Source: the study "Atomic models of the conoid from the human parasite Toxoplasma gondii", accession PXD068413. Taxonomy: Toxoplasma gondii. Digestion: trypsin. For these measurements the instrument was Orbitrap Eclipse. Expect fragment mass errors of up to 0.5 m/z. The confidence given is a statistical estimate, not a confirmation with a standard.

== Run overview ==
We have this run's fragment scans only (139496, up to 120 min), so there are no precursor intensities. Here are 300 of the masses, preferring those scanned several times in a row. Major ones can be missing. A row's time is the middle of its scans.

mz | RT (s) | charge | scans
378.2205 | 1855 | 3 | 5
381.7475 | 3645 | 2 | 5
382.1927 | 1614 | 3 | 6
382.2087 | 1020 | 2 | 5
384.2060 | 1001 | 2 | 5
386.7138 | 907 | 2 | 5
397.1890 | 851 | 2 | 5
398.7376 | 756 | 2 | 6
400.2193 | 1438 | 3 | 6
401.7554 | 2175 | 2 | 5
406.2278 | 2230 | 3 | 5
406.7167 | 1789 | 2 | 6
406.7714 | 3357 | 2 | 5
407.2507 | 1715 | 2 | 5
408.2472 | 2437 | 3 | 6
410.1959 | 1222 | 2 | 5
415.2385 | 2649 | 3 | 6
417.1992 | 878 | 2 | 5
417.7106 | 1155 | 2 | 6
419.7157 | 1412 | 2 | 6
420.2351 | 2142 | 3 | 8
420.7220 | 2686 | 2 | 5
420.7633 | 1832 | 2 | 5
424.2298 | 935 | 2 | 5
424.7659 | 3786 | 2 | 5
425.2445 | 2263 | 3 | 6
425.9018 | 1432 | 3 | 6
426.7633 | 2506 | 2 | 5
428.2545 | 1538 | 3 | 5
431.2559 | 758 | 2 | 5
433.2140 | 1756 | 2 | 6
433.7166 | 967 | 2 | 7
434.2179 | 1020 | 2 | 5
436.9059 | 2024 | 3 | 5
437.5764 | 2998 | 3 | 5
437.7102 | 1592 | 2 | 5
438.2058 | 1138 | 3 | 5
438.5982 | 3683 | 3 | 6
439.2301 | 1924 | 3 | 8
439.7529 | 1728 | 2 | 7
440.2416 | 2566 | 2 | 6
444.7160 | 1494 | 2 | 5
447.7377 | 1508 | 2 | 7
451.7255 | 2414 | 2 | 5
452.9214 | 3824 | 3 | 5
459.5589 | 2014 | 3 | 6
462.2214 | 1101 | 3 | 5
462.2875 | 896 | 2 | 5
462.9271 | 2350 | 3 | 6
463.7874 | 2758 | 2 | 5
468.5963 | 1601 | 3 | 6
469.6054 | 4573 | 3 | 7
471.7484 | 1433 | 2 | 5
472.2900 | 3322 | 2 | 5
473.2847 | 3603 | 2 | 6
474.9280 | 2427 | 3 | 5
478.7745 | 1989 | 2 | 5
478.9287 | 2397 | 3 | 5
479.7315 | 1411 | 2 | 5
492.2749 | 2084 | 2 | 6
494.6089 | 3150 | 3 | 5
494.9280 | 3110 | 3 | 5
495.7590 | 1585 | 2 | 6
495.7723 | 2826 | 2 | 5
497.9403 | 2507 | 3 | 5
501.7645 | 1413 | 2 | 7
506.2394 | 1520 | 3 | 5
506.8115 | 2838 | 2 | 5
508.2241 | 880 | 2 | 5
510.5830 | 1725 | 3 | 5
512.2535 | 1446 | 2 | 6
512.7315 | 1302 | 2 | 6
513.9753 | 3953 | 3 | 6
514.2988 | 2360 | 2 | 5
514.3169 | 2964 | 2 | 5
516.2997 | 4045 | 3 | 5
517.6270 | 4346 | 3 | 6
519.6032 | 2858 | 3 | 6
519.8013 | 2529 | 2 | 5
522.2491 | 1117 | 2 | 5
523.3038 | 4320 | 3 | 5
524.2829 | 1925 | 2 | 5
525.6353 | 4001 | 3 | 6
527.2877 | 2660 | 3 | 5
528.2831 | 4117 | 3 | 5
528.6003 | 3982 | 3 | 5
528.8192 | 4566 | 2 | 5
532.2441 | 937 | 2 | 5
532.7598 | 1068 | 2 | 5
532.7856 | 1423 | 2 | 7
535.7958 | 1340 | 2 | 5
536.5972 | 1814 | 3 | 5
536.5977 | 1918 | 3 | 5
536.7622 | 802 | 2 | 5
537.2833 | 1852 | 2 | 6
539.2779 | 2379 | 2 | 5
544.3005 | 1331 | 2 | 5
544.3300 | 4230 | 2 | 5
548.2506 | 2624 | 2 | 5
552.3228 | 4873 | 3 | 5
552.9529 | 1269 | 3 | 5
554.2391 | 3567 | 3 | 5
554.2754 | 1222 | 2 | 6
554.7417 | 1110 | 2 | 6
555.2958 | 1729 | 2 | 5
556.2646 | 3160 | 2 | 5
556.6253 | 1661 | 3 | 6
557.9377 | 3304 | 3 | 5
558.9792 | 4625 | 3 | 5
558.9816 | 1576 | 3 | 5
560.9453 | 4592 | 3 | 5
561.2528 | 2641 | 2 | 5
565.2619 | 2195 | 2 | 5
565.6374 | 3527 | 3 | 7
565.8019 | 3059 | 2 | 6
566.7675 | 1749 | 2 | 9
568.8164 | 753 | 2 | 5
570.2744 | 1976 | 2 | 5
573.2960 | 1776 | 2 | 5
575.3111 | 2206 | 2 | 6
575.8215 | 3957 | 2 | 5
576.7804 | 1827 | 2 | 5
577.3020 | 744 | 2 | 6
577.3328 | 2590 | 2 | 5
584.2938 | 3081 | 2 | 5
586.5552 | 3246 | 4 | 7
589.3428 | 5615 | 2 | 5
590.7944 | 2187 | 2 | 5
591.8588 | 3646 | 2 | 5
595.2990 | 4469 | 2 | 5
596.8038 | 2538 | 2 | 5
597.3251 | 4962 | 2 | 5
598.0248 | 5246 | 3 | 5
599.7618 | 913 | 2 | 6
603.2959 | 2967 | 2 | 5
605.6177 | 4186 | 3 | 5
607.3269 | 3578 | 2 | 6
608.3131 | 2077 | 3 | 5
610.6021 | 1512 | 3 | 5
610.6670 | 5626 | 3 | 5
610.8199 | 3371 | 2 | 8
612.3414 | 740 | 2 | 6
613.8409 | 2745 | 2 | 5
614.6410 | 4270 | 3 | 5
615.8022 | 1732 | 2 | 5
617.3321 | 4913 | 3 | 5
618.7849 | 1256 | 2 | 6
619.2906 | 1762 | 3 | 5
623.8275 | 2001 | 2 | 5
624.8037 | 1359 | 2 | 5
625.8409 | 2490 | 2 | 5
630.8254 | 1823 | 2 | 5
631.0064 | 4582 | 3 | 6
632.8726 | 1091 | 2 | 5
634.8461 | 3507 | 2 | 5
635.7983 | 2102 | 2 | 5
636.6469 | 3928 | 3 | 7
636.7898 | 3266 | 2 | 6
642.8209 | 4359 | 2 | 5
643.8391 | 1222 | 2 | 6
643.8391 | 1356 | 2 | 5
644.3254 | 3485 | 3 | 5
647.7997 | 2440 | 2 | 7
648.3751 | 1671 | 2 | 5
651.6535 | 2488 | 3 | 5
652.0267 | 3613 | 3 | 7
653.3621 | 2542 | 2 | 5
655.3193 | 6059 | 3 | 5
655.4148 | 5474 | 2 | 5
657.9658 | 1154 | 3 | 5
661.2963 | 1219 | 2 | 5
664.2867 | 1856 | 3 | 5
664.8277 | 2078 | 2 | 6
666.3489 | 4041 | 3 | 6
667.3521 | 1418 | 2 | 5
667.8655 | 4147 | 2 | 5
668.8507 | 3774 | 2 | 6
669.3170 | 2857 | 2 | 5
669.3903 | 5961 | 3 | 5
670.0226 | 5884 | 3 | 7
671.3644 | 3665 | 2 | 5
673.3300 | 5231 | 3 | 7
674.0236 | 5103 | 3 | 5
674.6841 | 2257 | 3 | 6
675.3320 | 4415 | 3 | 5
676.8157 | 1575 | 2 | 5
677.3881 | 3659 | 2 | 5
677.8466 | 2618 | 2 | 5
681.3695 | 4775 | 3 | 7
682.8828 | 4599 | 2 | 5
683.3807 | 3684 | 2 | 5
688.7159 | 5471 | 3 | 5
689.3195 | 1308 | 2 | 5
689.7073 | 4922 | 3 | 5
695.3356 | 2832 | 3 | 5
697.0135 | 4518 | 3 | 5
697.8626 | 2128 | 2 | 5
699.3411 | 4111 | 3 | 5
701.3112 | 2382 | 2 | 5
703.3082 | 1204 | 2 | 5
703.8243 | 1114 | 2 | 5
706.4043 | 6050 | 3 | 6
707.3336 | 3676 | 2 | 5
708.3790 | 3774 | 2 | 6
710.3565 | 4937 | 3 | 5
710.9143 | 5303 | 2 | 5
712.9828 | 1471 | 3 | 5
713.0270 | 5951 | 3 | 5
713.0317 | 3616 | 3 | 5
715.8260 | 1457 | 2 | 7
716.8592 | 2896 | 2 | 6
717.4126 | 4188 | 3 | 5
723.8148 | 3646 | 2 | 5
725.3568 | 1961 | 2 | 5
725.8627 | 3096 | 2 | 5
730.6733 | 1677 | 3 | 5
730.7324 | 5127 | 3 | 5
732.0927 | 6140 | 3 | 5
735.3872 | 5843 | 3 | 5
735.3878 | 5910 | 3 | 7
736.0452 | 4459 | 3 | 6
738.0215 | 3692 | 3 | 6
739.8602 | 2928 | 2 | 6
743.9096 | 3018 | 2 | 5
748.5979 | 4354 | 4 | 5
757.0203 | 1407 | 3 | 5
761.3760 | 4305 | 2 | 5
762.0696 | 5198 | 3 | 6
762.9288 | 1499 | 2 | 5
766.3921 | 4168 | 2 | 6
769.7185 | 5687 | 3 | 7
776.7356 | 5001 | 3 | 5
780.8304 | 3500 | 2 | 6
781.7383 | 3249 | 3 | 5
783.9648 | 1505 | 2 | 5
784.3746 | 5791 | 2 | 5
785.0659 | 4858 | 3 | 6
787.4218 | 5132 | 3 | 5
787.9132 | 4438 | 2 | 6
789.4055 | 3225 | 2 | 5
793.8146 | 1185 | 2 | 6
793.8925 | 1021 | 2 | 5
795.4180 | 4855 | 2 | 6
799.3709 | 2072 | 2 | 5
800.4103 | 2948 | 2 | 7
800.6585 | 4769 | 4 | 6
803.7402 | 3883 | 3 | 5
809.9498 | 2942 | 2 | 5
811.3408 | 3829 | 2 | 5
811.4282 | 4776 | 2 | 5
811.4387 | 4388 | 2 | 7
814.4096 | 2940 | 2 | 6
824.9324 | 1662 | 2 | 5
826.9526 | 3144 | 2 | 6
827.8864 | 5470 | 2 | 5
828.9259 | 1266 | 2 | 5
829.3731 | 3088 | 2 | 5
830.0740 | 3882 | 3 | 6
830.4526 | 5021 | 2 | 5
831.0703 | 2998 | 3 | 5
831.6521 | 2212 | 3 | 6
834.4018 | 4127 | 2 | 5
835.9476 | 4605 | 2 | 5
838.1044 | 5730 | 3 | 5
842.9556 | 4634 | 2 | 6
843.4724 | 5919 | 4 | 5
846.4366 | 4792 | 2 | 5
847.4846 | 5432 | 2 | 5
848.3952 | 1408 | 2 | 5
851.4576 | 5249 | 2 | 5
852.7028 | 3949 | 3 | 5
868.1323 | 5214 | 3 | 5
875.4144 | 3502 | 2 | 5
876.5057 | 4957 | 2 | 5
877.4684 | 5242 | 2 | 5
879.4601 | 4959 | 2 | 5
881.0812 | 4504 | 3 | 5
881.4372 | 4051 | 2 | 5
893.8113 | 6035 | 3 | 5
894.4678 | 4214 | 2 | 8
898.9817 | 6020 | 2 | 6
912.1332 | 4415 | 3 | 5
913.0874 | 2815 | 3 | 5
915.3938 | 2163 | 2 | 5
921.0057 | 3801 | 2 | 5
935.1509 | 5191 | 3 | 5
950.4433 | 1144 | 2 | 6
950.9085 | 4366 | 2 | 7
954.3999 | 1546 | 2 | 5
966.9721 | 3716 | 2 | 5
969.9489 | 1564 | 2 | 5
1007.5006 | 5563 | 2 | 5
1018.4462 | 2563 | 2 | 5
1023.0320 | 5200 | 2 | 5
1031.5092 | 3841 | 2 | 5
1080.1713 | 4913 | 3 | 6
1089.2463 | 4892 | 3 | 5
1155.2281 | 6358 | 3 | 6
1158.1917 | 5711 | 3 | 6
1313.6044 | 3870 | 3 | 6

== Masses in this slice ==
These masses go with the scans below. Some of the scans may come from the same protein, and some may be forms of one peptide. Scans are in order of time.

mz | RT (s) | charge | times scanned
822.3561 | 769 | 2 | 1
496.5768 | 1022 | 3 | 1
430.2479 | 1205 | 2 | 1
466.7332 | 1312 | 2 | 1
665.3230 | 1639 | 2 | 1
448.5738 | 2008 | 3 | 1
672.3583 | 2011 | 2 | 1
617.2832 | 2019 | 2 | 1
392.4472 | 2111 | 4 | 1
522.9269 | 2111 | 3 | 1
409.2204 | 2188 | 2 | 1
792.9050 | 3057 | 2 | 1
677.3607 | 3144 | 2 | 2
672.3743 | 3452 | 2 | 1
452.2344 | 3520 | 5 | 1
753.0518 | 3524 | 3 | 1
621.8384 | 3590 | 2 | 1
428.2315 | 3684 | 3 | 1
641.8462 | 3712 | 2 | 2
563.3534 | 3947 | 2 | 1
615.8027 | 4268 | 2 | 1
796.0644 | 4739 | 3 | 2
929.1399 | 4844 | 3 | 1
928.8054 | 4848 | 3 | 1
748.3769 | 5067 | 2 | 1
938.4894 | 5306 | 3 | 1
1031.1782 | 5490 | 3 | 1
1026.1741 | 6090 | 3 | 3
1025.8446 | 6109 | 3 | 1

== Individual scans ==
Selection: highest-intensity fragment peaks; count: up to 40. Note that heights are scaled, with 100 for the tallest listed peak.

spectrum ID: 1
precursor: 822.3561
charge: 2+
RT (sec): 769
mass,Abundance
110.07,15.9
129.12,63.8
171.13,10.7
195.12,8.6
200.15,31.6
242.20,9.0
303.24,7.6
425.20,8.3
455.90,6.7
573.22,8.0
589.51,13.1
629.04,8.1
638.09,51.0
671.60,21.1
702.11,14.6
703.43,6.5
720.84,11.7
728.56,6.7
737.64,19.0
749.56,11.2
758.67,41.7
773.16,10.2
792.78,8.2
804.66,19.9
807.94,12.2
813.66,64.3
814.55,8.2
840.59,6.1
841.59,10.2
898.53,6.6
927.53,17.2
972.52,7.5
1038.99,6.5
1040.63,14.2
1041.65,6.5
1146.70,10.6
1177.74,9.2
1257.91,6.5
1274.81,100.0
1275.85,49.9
Peak labels:
129.12	y1-H2O
195.12	b2
425.20	b4
749.56	b16 2+
813.66	p-H2O 2+
841.59	y9
898.53	y10
Call: HGDDSSFGPGSHATGSK 90%

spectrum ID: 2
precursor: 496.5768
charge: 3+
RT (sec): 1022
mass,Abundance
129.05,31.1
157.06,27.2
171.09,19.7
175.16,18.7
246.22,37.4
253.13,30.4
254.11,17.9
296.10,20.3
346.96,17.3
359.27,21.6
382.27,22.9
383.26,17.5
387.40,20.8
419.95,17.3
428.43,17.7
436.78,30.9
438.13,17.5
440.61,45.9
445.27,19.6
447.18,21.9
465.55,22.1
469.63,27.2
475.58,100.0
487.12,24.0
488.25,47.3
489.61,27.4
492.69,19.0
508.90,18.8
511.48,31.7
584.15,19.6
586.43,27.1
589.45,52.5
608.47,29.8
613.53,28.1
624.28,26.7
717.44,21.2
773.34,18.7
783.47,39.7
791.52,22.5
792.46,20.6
Peak labels:
175.16	y1
246.22	y2
253.13	b2
359.27	y3
382.27	b3
488.25	y4
489.61	y8 2+
589.45	y5
624.28	b5
717.44	y6
Call: DHEELM[Oxidation]KTELAR 99%

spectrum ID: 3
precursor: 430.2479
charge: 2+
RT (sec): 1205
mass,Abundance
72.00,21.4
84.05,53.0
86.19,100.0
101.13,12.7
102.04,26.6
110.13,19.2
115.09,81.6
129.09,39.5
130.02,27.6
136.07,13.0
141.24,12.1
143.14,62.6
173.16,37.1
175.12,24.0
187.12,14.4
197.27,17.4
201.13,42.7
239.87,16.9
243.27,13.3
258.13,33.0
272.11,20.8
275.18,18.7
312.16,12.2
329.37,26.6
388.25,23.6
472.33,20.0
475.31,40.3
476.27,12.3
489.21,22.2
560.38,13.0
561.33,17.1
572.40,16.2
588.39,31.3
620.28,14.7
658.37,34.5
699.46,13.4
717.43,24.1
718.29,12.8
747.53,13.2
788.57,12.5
Peak labels:
86.19	immonium L/I
115.09	a2
129.09	y1-H2O
143.14	b2
258.13	y2-NH3
272.11	b3
275.18	y2
388.25	y3
472.33	b5
475.31	y4
476.27	y4 M+1
588.39	y5
699.46	y6-H2O
717.43	y6
718.29	y6 M+1
788.57	y7
Call: AAELSLQK 99%

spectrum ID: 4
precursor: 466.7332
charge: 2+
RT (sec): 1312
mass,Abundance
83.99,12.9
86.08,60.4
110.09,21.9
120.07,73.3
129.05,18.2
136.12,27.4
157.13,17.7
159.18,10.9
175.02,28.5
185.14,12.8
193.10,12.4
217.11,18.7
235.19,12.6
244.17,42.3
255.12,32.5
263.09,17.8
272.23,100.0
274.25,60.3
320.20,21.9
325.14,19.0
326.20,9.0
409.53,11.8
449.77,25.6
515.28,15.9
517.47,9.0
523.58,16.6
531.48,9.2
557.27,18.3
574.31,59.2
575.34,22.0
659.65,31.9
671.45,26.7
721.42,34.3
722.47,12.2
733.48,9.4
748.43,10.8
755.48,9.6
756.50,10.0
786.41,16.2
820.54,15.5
Peak labels:
120.07	immonium F
157.13	y1-H2O
175.02	y1
274.25	y2
517.47	y4
557.27	y5-NH3
574.31	y5
575.34	y5 M+1
721.42	y6
722.47	y6 M+1
Call: NPFGQDVR 99%

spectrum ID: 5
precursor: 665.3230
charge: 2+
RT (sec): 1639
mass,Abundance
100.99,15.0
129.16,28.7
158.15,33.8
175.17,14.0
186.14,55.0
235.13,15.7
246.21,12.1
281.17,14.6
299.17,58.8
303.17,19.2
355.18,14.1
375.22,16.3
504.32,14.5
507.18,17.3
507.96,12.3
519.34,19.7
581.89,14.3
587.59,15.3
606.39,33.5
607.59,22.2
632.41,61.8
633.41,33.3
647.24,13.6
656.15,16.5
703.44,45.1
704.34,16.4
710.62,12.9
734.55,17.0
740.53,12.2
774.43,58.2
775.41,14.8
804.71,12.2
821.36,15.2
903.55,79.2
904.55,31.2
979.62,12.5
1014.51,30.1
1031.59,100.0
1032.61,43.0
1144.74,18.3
Peak labels:
158.15	a2
175.17	y1
186.14	b2
246.21	y2
281.17	b3-H2O
299.17	b3
375.22	y3
504.32	y4
632.41	y5
633.41	y5 M+1
703.44	y6
704.34	y6 M+1
774.43	y7
775.41	y7 M+1
903.55	y8
904.55	y8 M+1
1014.51	y9-NH3
1031.59	y9
1032.61	y9 M+1
1144.74	y10
Call: NAIQEAAQEEAR 99%

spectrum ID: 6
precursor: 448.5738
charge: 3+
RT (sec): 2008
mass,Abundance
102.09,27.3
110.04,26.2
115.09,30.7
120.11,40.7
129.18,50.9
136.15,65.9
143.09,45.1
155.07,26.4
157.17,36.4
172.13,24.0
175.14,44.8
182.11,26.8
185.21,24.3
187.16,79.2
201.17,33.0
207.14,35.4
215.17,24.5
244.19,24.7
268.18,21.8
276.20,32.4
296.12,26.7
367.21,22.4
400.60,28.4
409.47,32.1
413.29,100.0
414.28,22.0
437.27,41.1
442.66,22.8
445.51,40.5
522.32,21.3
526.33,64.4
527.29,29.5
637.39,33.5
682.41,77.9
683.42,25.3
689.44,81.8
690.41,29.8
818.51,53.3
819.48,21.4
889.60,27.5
Peak labels:
110.04	immonium H
136.15	immonium Y
157.17	y1-H2O
172.13	a2
175.14	y1
182.11	b2-H2O
207.14	y3 2+
276.20	y2
296.12	b3-NH3
367.21	b4-NH3
413.29	y3
414.28	y3 M+1
437.27	b5-H2O
442.66	p-H2O 3+
445.51	y7 2+
526.33	y4 or b6
689.44	y5
690.41	y5 M+1
818.51	y6
819.48	y6 M+1
889.60	y7
Call: QAIAAAEYIHTR 99%

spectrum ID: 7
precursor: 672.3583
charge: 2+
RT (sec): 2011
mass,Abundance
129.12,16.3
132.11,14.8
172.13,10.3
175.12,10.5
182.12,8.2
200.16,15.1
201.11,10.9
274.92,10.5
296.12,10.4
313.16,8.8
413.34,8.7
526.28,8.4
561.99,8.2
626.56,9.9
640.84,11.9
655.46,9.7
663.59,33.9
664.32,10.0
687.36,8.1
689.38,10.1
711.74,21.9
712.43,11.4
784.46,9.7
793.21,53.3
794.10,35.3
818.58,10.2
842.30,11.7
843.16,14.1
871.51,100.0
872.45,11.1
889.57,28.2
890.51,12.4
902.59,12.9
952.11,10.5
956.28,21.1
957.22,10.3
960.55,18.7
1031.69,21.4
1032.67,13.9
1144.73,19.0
The same neutral mass as scan 6, in a different charge state and at about the same time. Recurring here: scan 6's y1, y3, y5, y6 and y7.
Peak labels:
172.13	a2
175.12	y1
182.12	b2-H2O
200.16	b2
313.16	b3
413.34	y3
526.28	b6 or y4
655.46	b7
663.59	p-H2O 2+
689.38	y5
818.58	y6
871.51	y7-H2O
872.45	y7-H2O M+1
889.57	y7
890.51	y7 M+1
960.55	y8
1031.69	y9
1032.67	y9 M+1
1144.73	y10
Call: QAIAAAEYIHTR 99%

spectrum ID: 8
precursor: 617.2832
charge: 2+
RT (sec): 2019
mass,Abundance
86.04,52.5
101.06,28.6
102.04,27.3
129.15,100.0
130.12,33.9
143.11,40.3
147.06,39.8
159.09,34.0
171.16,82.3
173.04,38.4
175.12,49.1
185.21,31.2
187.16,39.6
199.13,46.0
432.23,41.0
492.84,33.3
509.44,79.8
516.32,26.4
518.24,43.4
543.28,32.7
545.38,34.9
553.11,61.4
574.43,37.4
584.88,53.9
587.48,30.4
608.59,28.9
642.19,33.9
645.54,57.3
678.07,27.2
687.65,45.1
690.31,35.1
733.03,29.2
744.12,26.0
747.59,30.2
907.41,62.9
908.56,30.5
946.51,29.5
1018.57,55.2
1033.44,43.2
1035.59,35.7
Peak labels:
86.04	immonium L/I
173.04	a2
175.12	y1
516.32	y4
608.59	p-H2O 2+
645.54	y5
946.51	y8 or b9
1033.44	y9
Call: AESGDEEDLLR 90%

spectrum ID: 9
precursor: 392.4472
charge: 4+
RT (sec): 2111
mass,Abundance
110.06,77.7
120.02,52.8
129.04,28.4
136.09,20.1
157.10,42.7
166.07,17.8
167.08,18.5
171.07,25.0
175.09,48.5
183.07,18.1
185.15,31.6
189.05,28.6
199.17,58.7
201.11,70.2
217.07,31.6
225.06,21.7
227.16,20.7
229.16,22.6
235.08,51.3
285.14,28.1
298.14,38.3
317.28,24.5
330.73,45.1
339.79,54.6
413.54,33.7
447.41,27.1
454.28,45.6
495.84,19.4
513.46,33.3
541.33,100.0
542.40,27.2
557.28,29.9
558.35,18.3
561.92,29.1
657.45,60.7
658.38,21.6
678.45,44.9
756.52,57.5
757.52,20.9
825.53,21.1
Peak labels:
110.06	immonium H
120.02	immonium F
157.10	y1-H2O
175.09	y1
189.05	a2
217.07	b2
229.16	y2-NH3
317.28	y3
339.79	y6 2+
413.54	y7 2+ or y11 3+
454.28	y4
513.46	y9 2+
541.33	y5
542.40	y5 M+1
557.28	b10 2+
561.92	y10 2+
678.45	y6
825.53	y7
Call: TDLDPSLFHSHAAR 99%

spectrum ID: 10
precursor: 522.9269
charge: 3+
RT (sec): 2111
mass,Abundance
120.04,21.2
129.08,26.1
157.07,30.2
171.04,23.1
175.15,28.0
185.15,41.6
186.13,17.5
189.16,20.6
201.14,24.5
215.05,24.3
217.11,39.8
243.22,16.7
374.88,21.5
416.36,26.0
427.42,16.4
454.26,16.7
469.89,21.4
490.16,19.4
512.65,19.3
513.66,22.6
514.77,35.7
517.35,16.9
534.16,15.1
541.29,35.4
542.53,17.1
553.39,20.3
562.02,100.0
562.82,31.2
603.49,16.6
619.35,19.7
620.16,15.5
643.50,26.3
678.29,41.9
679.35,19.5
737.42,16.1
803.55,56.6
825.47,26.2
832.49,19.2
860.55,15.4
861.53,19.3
The same neutral mass as scan 9, at another charge and at about the same time. The peaks in common include scan 9's b2, y1, y4, y5, y6, y7 and y10 2+.
Peak labels:
120.04	immonium F
157.07	y1-H2O
175.15	y1
189.16	a2
217.11	b2
454.26	y4
469.89	y8 2+
513.66	b9 2+ or y9 2+
541.29	y5
562.02	y10 2+
619.35	y11 2+
678.29	y6
679.35	y6 M+1
825.47	y7
Call: TDLDPSLFHSHAAR 99%

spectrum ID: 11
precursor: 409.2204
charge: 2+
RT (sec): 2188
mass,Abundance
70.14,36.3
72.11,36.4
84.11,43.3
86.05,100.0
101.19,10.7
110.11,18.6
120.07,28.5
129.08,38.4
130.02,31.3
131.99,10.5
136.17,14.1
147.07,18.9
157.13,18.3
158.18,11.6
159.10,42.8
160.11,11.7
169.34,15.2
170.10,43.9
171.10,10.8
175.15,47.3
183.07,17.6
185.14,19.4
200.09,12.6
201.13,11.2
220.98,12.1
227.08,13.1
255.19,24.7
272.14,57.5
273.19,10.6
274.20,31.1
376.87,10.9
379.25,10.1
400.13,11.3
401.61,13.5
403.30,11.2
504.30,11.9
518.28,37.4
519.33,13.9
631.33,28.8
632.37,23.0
Peak labels: -
Call: no confident match

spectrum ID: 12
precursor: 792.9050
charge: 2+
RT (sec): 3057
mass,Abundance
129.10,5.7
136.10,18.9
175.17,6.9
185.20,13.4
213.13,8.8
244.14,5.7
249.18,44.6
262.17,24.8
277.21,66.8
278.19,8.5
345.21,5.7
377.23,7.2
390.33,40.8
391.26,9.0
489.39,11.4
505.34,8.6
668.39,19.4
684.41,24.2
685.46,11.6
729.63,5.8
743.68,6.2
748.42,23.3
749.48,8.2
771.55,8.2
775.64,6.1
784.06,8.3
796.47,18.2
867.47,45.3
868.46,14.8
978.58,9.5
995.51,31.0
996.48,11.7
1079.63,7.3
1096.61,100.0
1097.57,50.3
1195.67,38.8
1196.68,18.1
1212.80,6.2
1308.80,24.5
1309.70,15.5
Peak labels:
175.17	y1
244.14	y2-H2O
249.18	a2
262.17	y2
277.21	b2
377.23	y3
390.33	b3
391.26	b3 M+1
489.39	b4
505.34	y4
668.39	y5
771.55	b7-H2O
784.06	p-H2O 2+
796.47	y6
867.47	y7
868.46	y7 M+1
978.58	y8-NH3
995.51	y8
996.48	y8 M+1
1079.63	y9-NH3
1096.61	y9
1097.57	y9 M+1
1195.67	y10
1196.68	y10 M+1
1308.80	y11
1309.70	y11 M+1
Call: YLLVTQAQYQDSR 99%

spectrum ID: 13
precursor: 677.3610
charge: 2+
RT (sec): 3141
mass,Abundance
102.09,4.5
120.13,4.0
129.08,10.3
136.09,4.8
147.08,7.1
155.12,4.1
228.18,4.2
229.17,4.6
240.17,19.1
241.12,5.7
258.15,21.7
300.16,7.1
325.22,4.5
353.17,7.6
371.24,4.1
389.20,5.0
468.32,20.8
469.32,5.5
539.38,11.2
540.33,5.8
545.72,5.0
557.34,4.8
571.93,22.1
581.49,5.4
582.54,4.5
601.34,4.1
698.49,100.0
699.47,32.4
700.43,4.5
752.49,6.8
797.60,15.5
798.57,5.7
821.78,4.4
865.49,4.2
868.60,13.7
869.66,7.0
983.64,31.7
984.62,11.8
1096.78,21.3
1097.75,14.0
Peak labels:
102.09	a1
240.17	b2-H2O
258.15	b2
353.17	b3-H2O
371.24	b3
468.32	b4-H2O
539.38	b5-H2O
557.34	b5
601.34	y6
698.49	y7
699.47	y7 M+1
797.60	y8
798.57	y8 M+1
868.60	y9
869.66	y9 M+1
983.64	y10
984.62	y10 M+1
1096.78	y11
1097.75	y11 M+1
Call: EQIDAVPNALAGR 99%

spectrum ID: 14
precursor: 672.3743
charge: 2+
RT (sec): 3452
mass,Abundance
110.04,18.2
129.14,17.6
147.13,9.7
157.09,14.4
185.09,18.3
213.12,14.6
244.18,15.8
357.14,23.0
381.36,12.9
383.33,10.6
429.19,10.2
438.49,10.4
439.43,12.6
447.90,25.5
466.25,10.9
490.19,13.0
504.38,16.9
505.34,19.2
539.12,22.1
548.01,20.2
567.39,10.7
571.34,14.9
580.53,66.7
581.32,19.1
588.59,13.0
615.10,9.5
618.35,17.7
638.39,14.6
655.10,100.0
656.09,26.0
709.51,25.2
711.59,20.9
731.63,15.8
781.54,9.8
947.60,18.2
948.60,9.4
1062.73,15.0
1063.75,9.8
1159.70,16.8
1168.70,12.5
Peak labels:
129.14	y1-H2O
147.13	y1
157.09	a2
185.09	b2
466.25	b5-H2O
505.34	y5
580.53	y11 2+
618.35	y6
731.63	y7
947.60	y9
948.60	y9 M+1
1062.73	y10
1063.75	y10 M+1
1159.70	y11
Call: IAPDSEILSTAVK 99%

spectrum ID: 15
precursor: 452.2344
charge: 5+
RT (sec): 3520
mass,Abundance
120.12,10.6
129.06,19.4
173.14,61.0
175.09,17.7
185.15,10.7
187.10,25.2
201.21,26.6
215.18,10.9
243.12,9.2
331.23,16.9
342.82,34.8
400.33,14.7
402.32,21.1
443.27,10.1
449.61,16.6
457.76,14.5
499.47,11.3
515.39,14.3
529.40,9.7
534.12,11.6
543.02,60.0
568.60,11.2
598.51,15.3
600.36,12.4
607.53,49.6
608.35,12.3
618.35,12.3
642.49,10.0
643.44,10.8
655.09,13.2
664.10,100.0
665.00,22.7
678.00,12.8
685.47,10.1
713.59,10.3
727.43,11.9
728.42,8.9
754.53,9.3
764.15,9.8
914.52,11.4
Peak labels:
175.09	y1
331.23	y2
342.82	y5 2+
400.33	y6 2+
402.32	b4
443.27	y11 3+
499.47	y8 2+
529.40	y4-H2O
543.02	y9 2+
600.36	b6-H2O
607.53	y10 2+
618.35	b6
664.10	y11 2+
713.59	y12 2+
764.15	y13 2+
914.52	b9-NH3
Call: GKDTESITVLESVVDHTDRR 99%

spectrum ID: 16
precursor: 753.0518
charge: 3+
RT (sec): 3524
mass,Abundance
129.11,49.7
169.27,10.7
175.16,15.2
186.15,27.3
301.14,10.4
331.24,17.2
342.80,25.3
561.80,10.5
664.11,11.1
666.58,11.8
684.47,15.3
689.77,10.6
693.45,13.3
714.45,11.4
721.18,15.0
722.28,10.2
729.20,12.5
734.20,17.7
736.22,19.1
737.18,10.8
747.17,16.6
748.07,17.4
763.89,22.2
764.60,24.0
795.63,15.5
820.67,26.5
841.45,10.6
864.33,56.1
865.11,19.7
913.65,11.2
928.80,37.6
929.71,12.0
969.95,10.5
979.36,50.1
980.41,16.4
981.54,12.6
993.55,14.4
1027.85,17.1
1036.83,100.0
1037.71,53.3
Same neutral mass as scan 15, in a different charge state and at about the same time. Shared peaks include scan 15's y1, y2, y5 2+, y11 2+ and y13 2+.
Peak labels:
175.16	y1
186.15	b2
301.14	b3
331.24	y2
342.80	y5 2+
664.11	y11 2+
684.47	y5
714.45	b7-NH3
734.20	y19 3+
747.17	p-H2O 3+
763.89	y13 2+
820.67	y14 2+
864.33	y15 2+
928.80	y16 2+
979.36	y17 2+
1036.83	y18 2+
Call: GKDTESITVLESVVDHTDRR 99%

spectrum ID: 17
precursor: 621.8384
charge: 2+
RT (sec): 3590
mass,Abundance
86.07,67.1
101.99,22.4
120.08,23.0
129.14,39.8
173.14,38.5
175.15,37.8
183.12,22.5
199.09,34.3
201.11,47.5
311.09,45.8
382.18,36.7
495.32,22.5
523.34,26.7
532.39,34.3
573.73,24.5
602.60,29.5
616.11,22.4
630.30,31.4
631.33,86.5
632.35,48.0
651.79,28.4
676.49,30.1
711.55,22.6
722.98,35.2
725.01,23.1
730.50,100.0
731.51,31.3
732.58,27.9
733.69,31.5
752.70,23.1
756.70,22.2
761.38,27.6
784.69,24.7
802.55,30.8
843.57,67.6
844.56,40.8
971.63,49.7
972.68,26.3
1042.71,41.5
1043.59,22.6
Peak labels:
86.07	immonium L/I
101.99	a1
173.14	a2
175.15	y1
183.12	b2-H2O
201.11	b2
382.18	b5-H2O
495.32	b6-H2O
532.39	y4
631.33	y5
711.55	b8
730.50	y6
731.51	y6 M+1
843.57	y7
844.56	y7 M+1
971.63	y9
972.68	y9 M+1
1042.71	y10
1043.59	y10 M+1
Call: EAAGALVVLEDR 99%

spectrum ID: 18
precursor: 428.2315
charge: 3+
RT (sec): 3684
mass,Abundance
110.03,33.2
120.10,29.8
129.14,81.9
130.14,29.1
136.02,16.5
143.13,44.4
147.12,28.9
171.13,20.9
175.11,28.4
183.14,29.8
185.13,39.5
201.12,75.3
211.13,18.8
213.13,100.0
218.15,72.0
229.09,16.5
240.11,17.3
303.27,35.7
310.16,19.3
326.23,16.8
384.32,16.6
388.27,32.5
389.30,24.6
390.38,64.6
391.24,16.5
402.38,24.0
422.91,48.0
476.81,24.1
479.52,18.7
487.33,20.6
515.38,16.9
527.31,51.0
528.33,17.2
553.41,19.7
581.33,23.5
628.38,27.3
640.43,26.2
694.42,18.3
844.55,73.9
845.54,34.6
Peak labels:
110.03	immonium H
120.10	immonium F
129.14	y1-H2O
147.12	y1
183.14	a2
211.13	b2
218.15	y2
326.23	b3
390.38	y4
391.24	y4 M+1
422.91	y8 2+
479.52	y9 2+
527.31	y5
528.33	y5 M+1
640.43	y6
844.55	y8
845.54	y8 M+1
Call: LPDIGFLHGDAK 99%

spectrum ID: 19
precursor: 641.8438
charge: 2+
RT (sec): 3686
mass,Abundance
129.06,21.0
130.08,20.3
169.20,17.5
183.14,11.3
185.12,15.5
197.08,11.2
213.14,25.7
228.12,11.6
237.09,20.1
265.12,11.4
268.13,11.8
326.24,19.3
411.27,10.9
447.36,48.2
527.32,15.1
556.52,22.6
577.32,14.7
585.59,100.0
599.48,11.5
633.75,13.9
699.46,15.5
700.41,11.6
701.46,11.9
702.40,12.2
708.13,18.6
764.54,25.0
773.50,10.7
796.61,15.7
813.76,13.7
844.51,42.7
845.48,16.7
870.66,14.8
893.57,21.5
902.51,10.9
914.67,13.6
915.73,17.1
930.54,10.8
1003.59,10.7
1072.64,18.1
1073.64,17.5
Same neutral mass as scan 18, in a different charge state and at about the same time. The peaks in common include scan 18's b3, y5 and y8.
Peak labels:
183.14	a2
326.24	b3
411.27	a4
447.36	b8 2+
527.32	y5
585.59	y11 2+
844.51	y8
845.48	y8 M+1
893.57	b8
1072.64	y10
Call: LPDIGFLHGDAK 99%

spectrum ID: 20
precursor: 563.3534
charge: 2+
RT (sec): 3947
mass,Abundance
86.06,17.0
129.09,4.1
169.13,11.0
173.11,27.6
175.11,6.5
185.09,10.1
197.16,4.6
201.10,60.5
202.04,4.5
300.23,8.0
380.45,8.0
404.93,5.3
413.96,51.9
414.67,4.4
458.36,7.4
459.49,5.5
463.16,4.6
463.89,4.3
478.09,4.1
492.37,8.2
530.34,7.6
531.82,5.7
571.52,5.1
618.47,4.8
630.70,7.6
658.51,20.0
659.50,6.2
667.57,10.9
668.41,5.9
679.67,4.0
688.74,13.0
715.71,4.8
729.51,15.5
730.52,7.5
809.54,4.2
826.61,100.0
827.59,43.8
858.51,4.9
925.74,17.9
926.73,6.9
Peak labels:
86.06	immonium L/I
173.11	a2
175.11	y1
201.10	b2
300.23	b3
413.96	y8 2+
458.36	y4
571.52	y5
658.51	y6
659.50	y6 M+1
668.41	b7
729.51	y7
730.52	y7 M+1
809.54	y8-NH3
826.61	y8
827.59	y8 M+1
925.74	y9
926.73	y9 M+1
Call: TVVPASLGIIR 99%

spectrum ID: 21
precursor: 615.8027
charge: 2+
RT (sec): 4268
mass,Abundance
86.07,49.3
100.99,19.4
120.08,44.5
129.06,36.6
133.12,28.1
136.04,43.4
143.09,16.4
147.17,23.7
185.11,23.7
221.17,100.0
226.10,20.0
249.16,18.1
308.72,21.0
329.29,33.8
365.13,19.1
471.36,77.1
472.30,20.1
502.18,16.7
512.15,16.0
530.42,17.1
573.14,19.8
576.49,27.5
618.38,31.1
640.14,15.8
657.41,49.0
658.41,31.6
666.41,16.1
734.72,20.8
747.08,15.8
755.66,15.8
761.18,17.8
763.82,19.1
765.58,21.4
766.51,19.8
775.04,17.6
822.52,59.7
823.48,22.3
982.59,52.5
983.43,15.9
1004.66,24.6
Peak labels:
120.08	immonium F
147.17	y1
221.17	a2
249.16	b2
471.36	y4
472.30	y4 M+1
618.38	y5
765.58	y6
822.52	y7
823.48	y7 M+1
982.59	y8
983.43	y8 M+1
Call: TFC[Carbamidomethyl]GFFPQVK 99%

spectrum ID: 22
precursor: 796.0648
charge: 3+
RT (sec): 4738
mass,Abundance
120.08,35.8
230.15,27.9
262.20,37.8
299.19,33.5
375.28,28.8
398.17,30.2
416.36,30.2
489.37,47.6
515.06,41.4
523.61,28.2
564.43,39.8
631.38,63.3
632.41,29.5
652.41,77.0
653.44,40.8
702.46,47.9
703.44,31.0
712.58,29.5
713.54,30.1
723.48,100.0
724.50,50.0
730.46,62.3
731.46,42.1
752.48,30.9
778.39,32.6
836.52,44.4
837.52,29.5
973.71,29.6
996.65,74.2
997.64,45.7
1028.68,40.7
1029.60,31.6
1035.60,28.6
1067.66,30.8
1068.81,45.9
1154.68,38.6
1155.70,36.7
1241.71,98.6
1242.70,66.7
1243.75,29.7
Peak labels:
120.08	immonium F
262.20	y2 or b3
375.28	y3
489.37	y4
515.06	b11-H2O 2+
523.61	b11 2+
564.43	b12-H2O 2+
631.38	b7
632.41	b7 M+1
652.41	y5
653.44	y5 M+1
712.58	b8-H2O
723.48	y6
724.50	y6 M+1
730.46	b8
778.39	y14 2+
836.52	y7
837.52	y7 M+1
996.65	y8
997.64	y8 M+1
1067.66	y9
1154.68	y10
1241.71	y11
1242.70	y11 M+1
Call: FGGQAGLVTQSVSSAC[Carbamidomethyl]LAYNLDK 99%

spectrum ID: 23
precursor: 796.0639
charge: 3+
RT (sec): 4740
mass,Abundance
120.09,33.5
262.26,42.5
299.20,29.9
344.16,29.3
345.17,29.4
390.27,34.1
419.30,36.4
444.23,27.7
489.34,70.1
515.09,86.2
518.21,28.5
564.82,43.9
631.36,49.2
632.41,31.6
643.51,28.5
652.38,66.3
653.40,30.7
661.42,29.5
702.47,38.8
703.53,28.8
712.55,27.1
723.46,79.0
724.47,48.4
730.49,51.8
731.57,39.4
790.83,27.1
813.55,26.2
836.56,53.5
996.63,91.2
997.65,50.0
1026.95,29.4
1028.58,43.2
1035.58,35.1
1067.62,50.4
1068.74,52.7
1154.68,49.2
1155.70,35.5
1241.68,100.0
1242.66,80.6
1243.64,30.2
Same precursor as scan 22 and at about the same time. The peaks in common include scan 22's y4, y5, y6, y7, y8, y9, y10 and y11.
Peak labels:
120.09	immonium F
262.26	y2 or b3
390.27	b4
444.23	b5-NH3
489.34	y4
515.09	b11-H2O 2+
518.21	b6
631.36	b7
652.38	y5
653.40	y5 M+1
712.55	b8-H2O
723.46	y6
724.47	y6 M+1
730.49	b8
813.55	b9-H2O
836.56	y7
996.63	y8
997.65	y8 M+1
1067.62	y9
1154.68	y10
1155.70	y10 M+1
1241.68	y11
1242.66	y11 M+1
Call: FGGQAGLVTQSVSSAC[Carbamidomethyl]LAYNLDK 99%

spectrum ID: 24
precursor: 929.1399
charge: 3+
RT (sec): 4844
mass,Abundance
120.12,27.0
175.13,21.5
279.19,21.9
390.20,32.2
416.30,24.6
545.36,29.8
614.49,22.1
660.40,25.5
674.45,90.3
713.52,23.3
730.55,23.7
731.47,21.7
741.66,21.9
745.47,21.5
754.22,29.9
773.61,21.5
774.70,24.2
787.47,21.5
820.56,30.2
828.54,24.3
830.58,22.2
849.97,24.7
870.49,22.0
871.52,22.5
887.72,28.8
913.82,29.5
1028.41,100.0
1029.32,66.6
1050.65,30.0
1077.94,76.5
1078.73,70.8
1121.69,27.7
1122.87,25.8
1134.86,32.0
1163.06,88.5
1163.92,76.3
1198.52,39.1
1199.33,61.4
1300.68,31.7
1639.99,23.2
Peak labels:
120.12	immonium F
175.13	y1
390.20	b4
416.30	b9 2+
545.36	y4
660.40	y5
730.55	b8
773.61	y6
820.56	y14 2+
887.72	y7
913.82	y16 2+
1028.41	y18 2+
1050.65	y8
1077.94	y19 2+
1121.69	y9
1163.06	y21 2+
1198.52	y22 2+
1639.99	y14
Call: FGGQAGLVTQSVSSAC[Carbamidomethyl]LAYNLDKIER as its M+1 isotope 95%

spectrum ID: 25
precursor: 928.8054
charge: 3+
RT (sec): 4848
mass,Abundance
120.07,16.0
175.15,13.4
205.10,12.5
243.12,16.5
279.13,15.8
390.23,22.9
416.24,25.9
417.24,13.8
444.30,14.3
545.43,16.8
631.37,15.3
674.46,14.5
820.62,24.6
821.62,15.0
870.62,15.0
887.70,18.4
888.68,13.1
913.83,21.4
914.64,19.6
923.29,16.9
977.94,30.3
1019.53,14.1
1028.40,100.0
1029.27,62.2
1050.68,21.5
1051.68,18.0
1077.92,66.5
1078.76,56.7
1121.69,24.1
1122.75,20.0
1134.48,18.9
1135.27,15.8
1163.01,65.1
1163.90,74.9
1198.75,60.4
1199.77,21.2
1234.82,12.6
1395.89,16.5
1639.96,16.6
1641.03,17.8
Relative to scan 22, the neutral mass is about 398.22 Da heavier. The peaks in common include that scan's b7. Moved by the same mass: that scan's y4 to 887.70 (y7 here), y5 to 1050.68 (y8 here), y6 to 1121.69 (y9 here), y7 to 1234.82 (y10 here), y11 to 1639.96 (y14 here).
Peak labels:
175.15	y1
205.10	b2
390.23	b4
444.30	b5-NH3 or y7 2+
545.43	y4
631.37	b7
820.62	y14 2+
887.70	y7
888.68	y7 M+1
913.83	y16 2+
923.29	p-H2O 3+
977.94	y17 2+
1028.40	y18 2+
1050.68	y8
1051.68	y8 M+1
1077.92	y19 2+
1121.69	y9
1122.75	y9 M+1
1134.48	y20 2+
1163.01	y21 2+
1234.82	y10
1639.96	y14
1641.03	y14 M+1
Call: FGGQAGLVTQSVSSAC[Carbamidomethyl]LAYNLDKIER 99%

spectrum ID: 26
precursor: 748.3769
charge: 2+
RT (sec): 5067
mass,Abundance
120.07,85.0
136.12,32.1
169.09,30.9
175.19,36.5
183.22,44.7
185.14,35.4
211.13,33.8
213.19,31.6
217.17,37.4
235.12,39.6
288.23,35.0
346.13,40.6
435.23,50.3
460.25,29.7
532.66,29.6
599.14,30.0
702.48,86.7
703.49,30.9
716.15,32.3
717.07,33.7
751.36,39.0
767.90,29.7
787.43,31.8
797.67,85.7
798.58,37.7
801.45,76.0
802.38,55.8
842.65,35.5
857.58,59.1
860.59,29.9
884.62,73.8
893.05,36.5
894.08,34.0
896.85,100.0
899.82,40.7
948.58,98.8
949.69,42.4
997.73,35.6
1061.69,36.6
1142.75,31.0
Peak labels:
175.19	y1
217.17	b2-H2O
235.12	b2
346.13	b3-H2O
435.23	b4
460.25	y4
702.48	y6
703.49	y6 M+1
801.45	y7
948.58	y8
949.69	y8 M+1
1061.69	y9
Call: FSEAIM[Oxidation]VLEDAVR 99%

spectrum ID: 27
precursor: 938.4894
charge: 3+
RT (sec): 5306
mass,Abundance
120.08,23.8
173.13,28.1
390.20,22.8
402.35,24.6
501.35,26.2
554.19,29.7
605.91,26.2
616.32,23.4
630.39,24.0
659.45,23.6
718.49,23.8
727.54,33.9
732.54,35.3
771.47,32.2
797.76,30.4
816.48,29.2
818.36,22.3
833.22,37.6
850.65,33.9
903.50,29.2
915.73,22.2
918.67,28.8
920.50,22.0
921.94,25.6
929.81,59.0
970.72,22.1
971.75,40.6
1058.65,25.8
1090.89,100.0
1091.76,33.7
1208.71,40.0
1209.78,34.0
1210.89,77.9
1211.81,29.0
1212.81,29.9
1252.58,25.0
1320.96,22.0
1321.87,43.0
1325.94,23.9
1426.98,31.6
Peak labels:
120.08	immonium F
173.13	b2
402.35	a5
501.35	y4
605.91	y10 2+
616.32	b7-H2O
630.39	y5
727.54	y21 3+
816.48	y6
929.81	y7
1090.89	y21 2+
1210.89	y10
1211.81	y10 M+1
1325.94	y11
1426.98	y12
Call: TAAGEGFPASLGGATVTDPAILWETPKR 90%

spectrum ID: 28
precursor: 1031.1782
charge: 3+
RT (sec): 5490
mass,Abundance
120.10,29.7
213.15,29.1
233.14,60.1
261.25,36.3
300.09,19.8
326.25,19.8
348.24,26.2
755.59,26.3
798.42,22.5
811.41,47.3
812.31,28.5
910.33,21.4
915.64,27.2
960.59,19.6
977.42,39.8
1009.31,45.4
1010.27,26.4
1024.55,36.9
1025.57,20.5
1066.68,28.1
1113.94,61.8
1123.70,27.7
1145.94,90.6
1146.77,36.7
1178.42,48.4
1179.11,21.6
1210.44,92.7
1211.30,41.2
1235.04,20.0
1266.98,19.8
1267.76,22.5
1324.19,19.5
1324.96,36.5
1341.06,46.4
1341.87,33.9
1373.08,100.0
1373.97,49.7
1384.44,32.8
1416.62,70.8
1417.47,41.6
Peak labels:
120.10	immonium F
233.14	a2
261.25	b2
300.09	y3-NH3
348.24	b3
811.41	y7
812.31	y7 M+1
910.33	y8
915.64	y25 3+
960.59	b9
1009.31	y18 2+
1024.55	y9
1025.57	y9 M+1
1066.68	y19 2+
1123.70	y10
1145.94	y21 2+
1210.44	y22 2+
1266.98	y23 2+
1373.08	y25 2+
1416.62	y26 2+
Call: FLSPDIEGTDGRLPNQDIVNVFM[Oxidation]AEAAR 90%

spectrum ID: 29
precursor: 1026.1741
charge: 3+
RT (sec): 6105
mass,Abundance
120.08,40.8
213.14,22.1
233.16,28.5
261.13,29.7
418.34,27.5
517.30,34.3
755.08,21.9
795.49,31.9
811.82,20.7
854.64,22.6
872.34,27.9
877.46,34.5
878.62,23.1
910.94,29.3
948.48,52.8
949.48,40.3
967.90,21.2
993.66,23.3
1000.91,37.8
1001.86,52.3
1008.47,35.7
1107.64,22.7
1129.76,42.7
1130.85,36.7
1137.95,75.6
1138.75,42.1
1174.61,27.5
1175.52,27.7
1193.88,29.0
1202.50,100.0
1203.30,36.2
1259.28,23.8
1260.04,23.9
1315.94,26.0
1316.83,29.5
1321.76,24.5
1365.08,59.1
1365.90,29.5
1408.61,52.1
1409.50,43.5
Relative to scan 28, the neutral mass is about 15.01 Da lighter. The peaks in common include scan 28's b2. Shifted by that mass, divided by the ion's charge: that scan's y18 2+ to 1001.86, y21 2+ to 1137.95, y22 2+ to 1202.50, y23 2+ to 1259.28, y25 2+ to 1365.08.
Peak labels:
120.08	immonium F
233.16	a2
261.13	b2
517.30	y5
795.49	y7
1001.86	y18 2+
1008.47	y9
1107.64	y10
1137.95	y21 2+
1202.50	y22 2+
1259.28	y23 2+
1316.83	y24 2+
1365.08	y25 2+
1408.61	y26 2+
Call: FLSPDIEGTDGRLPN[Deamidated]QDIVNVFMAEAAR 60%; or FLSPDIEGTDGRLPNQ[Deamidated]DIVNVFMAEAAR 15%; or none of these 25%
Too few site-determining ions to place the modification firmly.

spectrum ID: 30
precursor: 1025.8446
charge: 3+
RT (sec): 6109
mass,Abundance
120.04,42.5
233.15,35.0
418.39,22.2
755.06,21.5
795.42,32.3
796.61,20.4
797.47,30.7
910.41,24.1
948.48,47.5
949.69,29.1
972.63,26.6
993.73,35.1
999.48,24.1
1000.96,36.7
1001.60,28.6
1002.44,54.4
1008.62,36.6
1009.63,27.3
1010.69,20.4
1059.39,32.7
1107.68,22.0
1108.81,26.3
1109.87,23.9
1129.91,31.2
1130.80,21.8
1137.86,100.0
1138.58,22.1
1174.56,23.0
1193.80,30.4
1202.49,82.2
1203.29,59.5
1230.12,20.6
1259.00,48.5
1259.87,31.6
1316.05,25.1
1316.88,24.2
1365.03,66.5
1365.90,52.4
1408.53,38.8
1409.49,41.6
Relative to scan 28, the neutral mass is about 16.00 Da lighter. Moved by the same mass, divided by the ion's charge: that scan's y7 to 795.42, y9 to 1008.62, y10 to 1107.68, y18 2+ to 1000.96, y21 2+ to 1137.86.
Peak labels:
120.04	immonium F
233.15	a2
795.42	y7
796.61	y7 M+1
910.41	y25 3+
972.63	y17 2+
1000.96	y18 2+
1008.62	y9
1009.63	y9 M+1
1107.68	y10
1108.81	y20 2+
1137.86	y21 2+
1202.49	y22 2+
1259.00	y23 2+
1316.05	y24 2+ or b24 2+
1365.03	y25 2+
1408.53	y26 2+
Call: FLSPDIEGTDGRLPNQDIVNVFMAEAAR 90%

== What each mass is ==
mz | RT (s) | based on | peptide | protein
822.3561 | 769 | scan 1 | HGDDSSFGPGSHATGSK | Clu domain-containing protein (S8F7I2)
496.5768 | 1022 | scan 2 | DHEELM[Oxidation]KTELAR | Glycosylphosphatidylinositol anchor attachment protein 1 (S8GHZ6)
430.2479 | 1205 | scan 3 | AAELSLQK | Clu domain-containing protein (S8F7I2)
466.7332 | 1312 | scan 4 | NPFGQDVR | Glycosylphosphatidylinositol anchor attachment protein 1 (S8GHZ6)
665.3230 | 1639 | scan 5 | NAIQEAAQEEAR | Glycosylphosphatidylinositol anchor attachment protein 1 (S8GHZ6)
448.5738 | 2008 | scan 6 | QAIAAAEYIHTR | Clu domain-containing protein (S8F7I2)
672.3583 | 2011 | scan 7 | QAIAAAEYIHTR | Clu domain-containing protein (S8F7I2)
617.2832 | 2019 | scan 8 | AESGDEEDLLR | Pep3/Vps18/deep orange family protein (S8F3B1)
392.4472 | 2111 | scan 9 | TDLDPSLFHSHAAR | Clu domain-containing protein (S8F7I2)
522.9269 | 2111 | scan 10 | TDLDPSLFHSHAAR | Clu domain-containing protein (S8F7I2)
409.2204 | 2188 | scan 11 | unassigned | -
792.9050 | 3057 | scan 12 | YLLVTQAQYQDSR | Clu domain-containing protein (S8F7I2)
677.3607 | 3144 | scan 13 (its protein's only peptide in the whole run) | EQIDAVPNALAGR | Zinc finger, c2h2 type domain-containing protein (S8F8C7) (rests on one peptide)
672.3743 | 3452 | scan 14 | IAPDSEILSTAVK | Clu domain-containing protein (S8F7I2)
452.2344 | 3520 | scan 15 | GKDTESITVLESVVDHTDRR | Clu domain-containing protein (S8F7I2)
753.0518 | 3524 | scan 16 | GKDTESITVLESVVDHTDRR | Clu domain-containing protein (S8F7I2)
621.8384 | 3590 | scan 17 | EAAGALVVLEDR | Clu domain-containing protein (S8F7I2)
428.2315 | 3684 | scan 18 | LPDIGFLHGDAK | Clu domain-containing protein (S8F7I2)
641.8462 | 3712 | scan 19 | LPDIGFLHGDAK | Clu domain-containing protein (S8F7I2)
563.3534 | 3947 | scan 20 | TVVPASLGIIR | Clu domain-containing protein (S8F7I2)
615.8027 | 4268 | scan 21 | TFC[Carbamidomethyl]GFFPQVK | Clu domain-containing protein (S8F7I2)
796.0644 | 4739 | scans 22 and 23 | FGGQAGLVTQSVSSAC[Carbamidomethyl]LAYNLDK | Clu domain-containing protein (S8F7I2)
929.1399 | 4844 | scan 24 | FGGQAGLVTQSVSSAC[Carbamidomethyl]LAYNLDKIER as its M+1 isotope | Clu domain-containing protein (S8F7I2)
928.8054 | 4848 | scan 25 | FGGQAGLVTQSVSSAC[Carbamidomethyl]LAYNLDKIER | Clu domain-containing protein (S8F7I2)
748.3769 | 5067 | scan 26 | FSEAIM[Oxidation]VLEDAVR | Clu domain-containing protein (S8F7I2)
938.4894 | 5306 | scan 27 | TAAGEGFPASLGGATVTDPAILWETPKR | Glycosylphosphatidylinositol anchor attachment protein 1 (S8GHZ6)
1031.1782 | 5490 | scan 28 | FLSPDIEGTDGRLPNQDIVNVFM[Oxidation]AEAAR | Glycosylphosphatidylinositol anchor attachment protein 1 (S8GHZ6)
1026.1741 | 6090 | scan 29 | FLSPDIEGTDGRLPN[Deamidated]QDIVNVFMAEAAR (uncertain) | Glycosylphosphatidylinositol anchor attachment protein 1 (S8GHZ6), if the peptide is right
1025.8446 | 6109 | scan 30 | FLSPDIEGTDGRLPNQDIVNVFMAEAAR | Glycosylphosphatidylinositol anchor attachment protein 1 (S8GHZ6)

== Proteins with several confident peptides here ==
- Scans 1, 3, 6, 7, 9, 10, 12, 14, 15, 16, 17, 18, 19, 20, 21, 22, 23, 24, 25 and 26: 14 peptides of Clu domain-containing protein (TGME49_240380, S8F7I2). These scans cover residues 4003-4023, 4190-4213, 4312-4324, 4360-4371, 4474-4486, 4560-4576, 4608-4620, 4718-4731, 4863-4882 and 4901-4934 of its 4956 residues.
- Scans 2, 4, 5, 27, 28 and 30: 5 peptides of Glycosylphosphatidylinositol anchor attachment protein 1 (TGME49_319300, S8GHZ6). These scans cover residues 35-42, 111-134, 391-418 and 633-660 of its 1011 residues. Scan 29 may belong here too.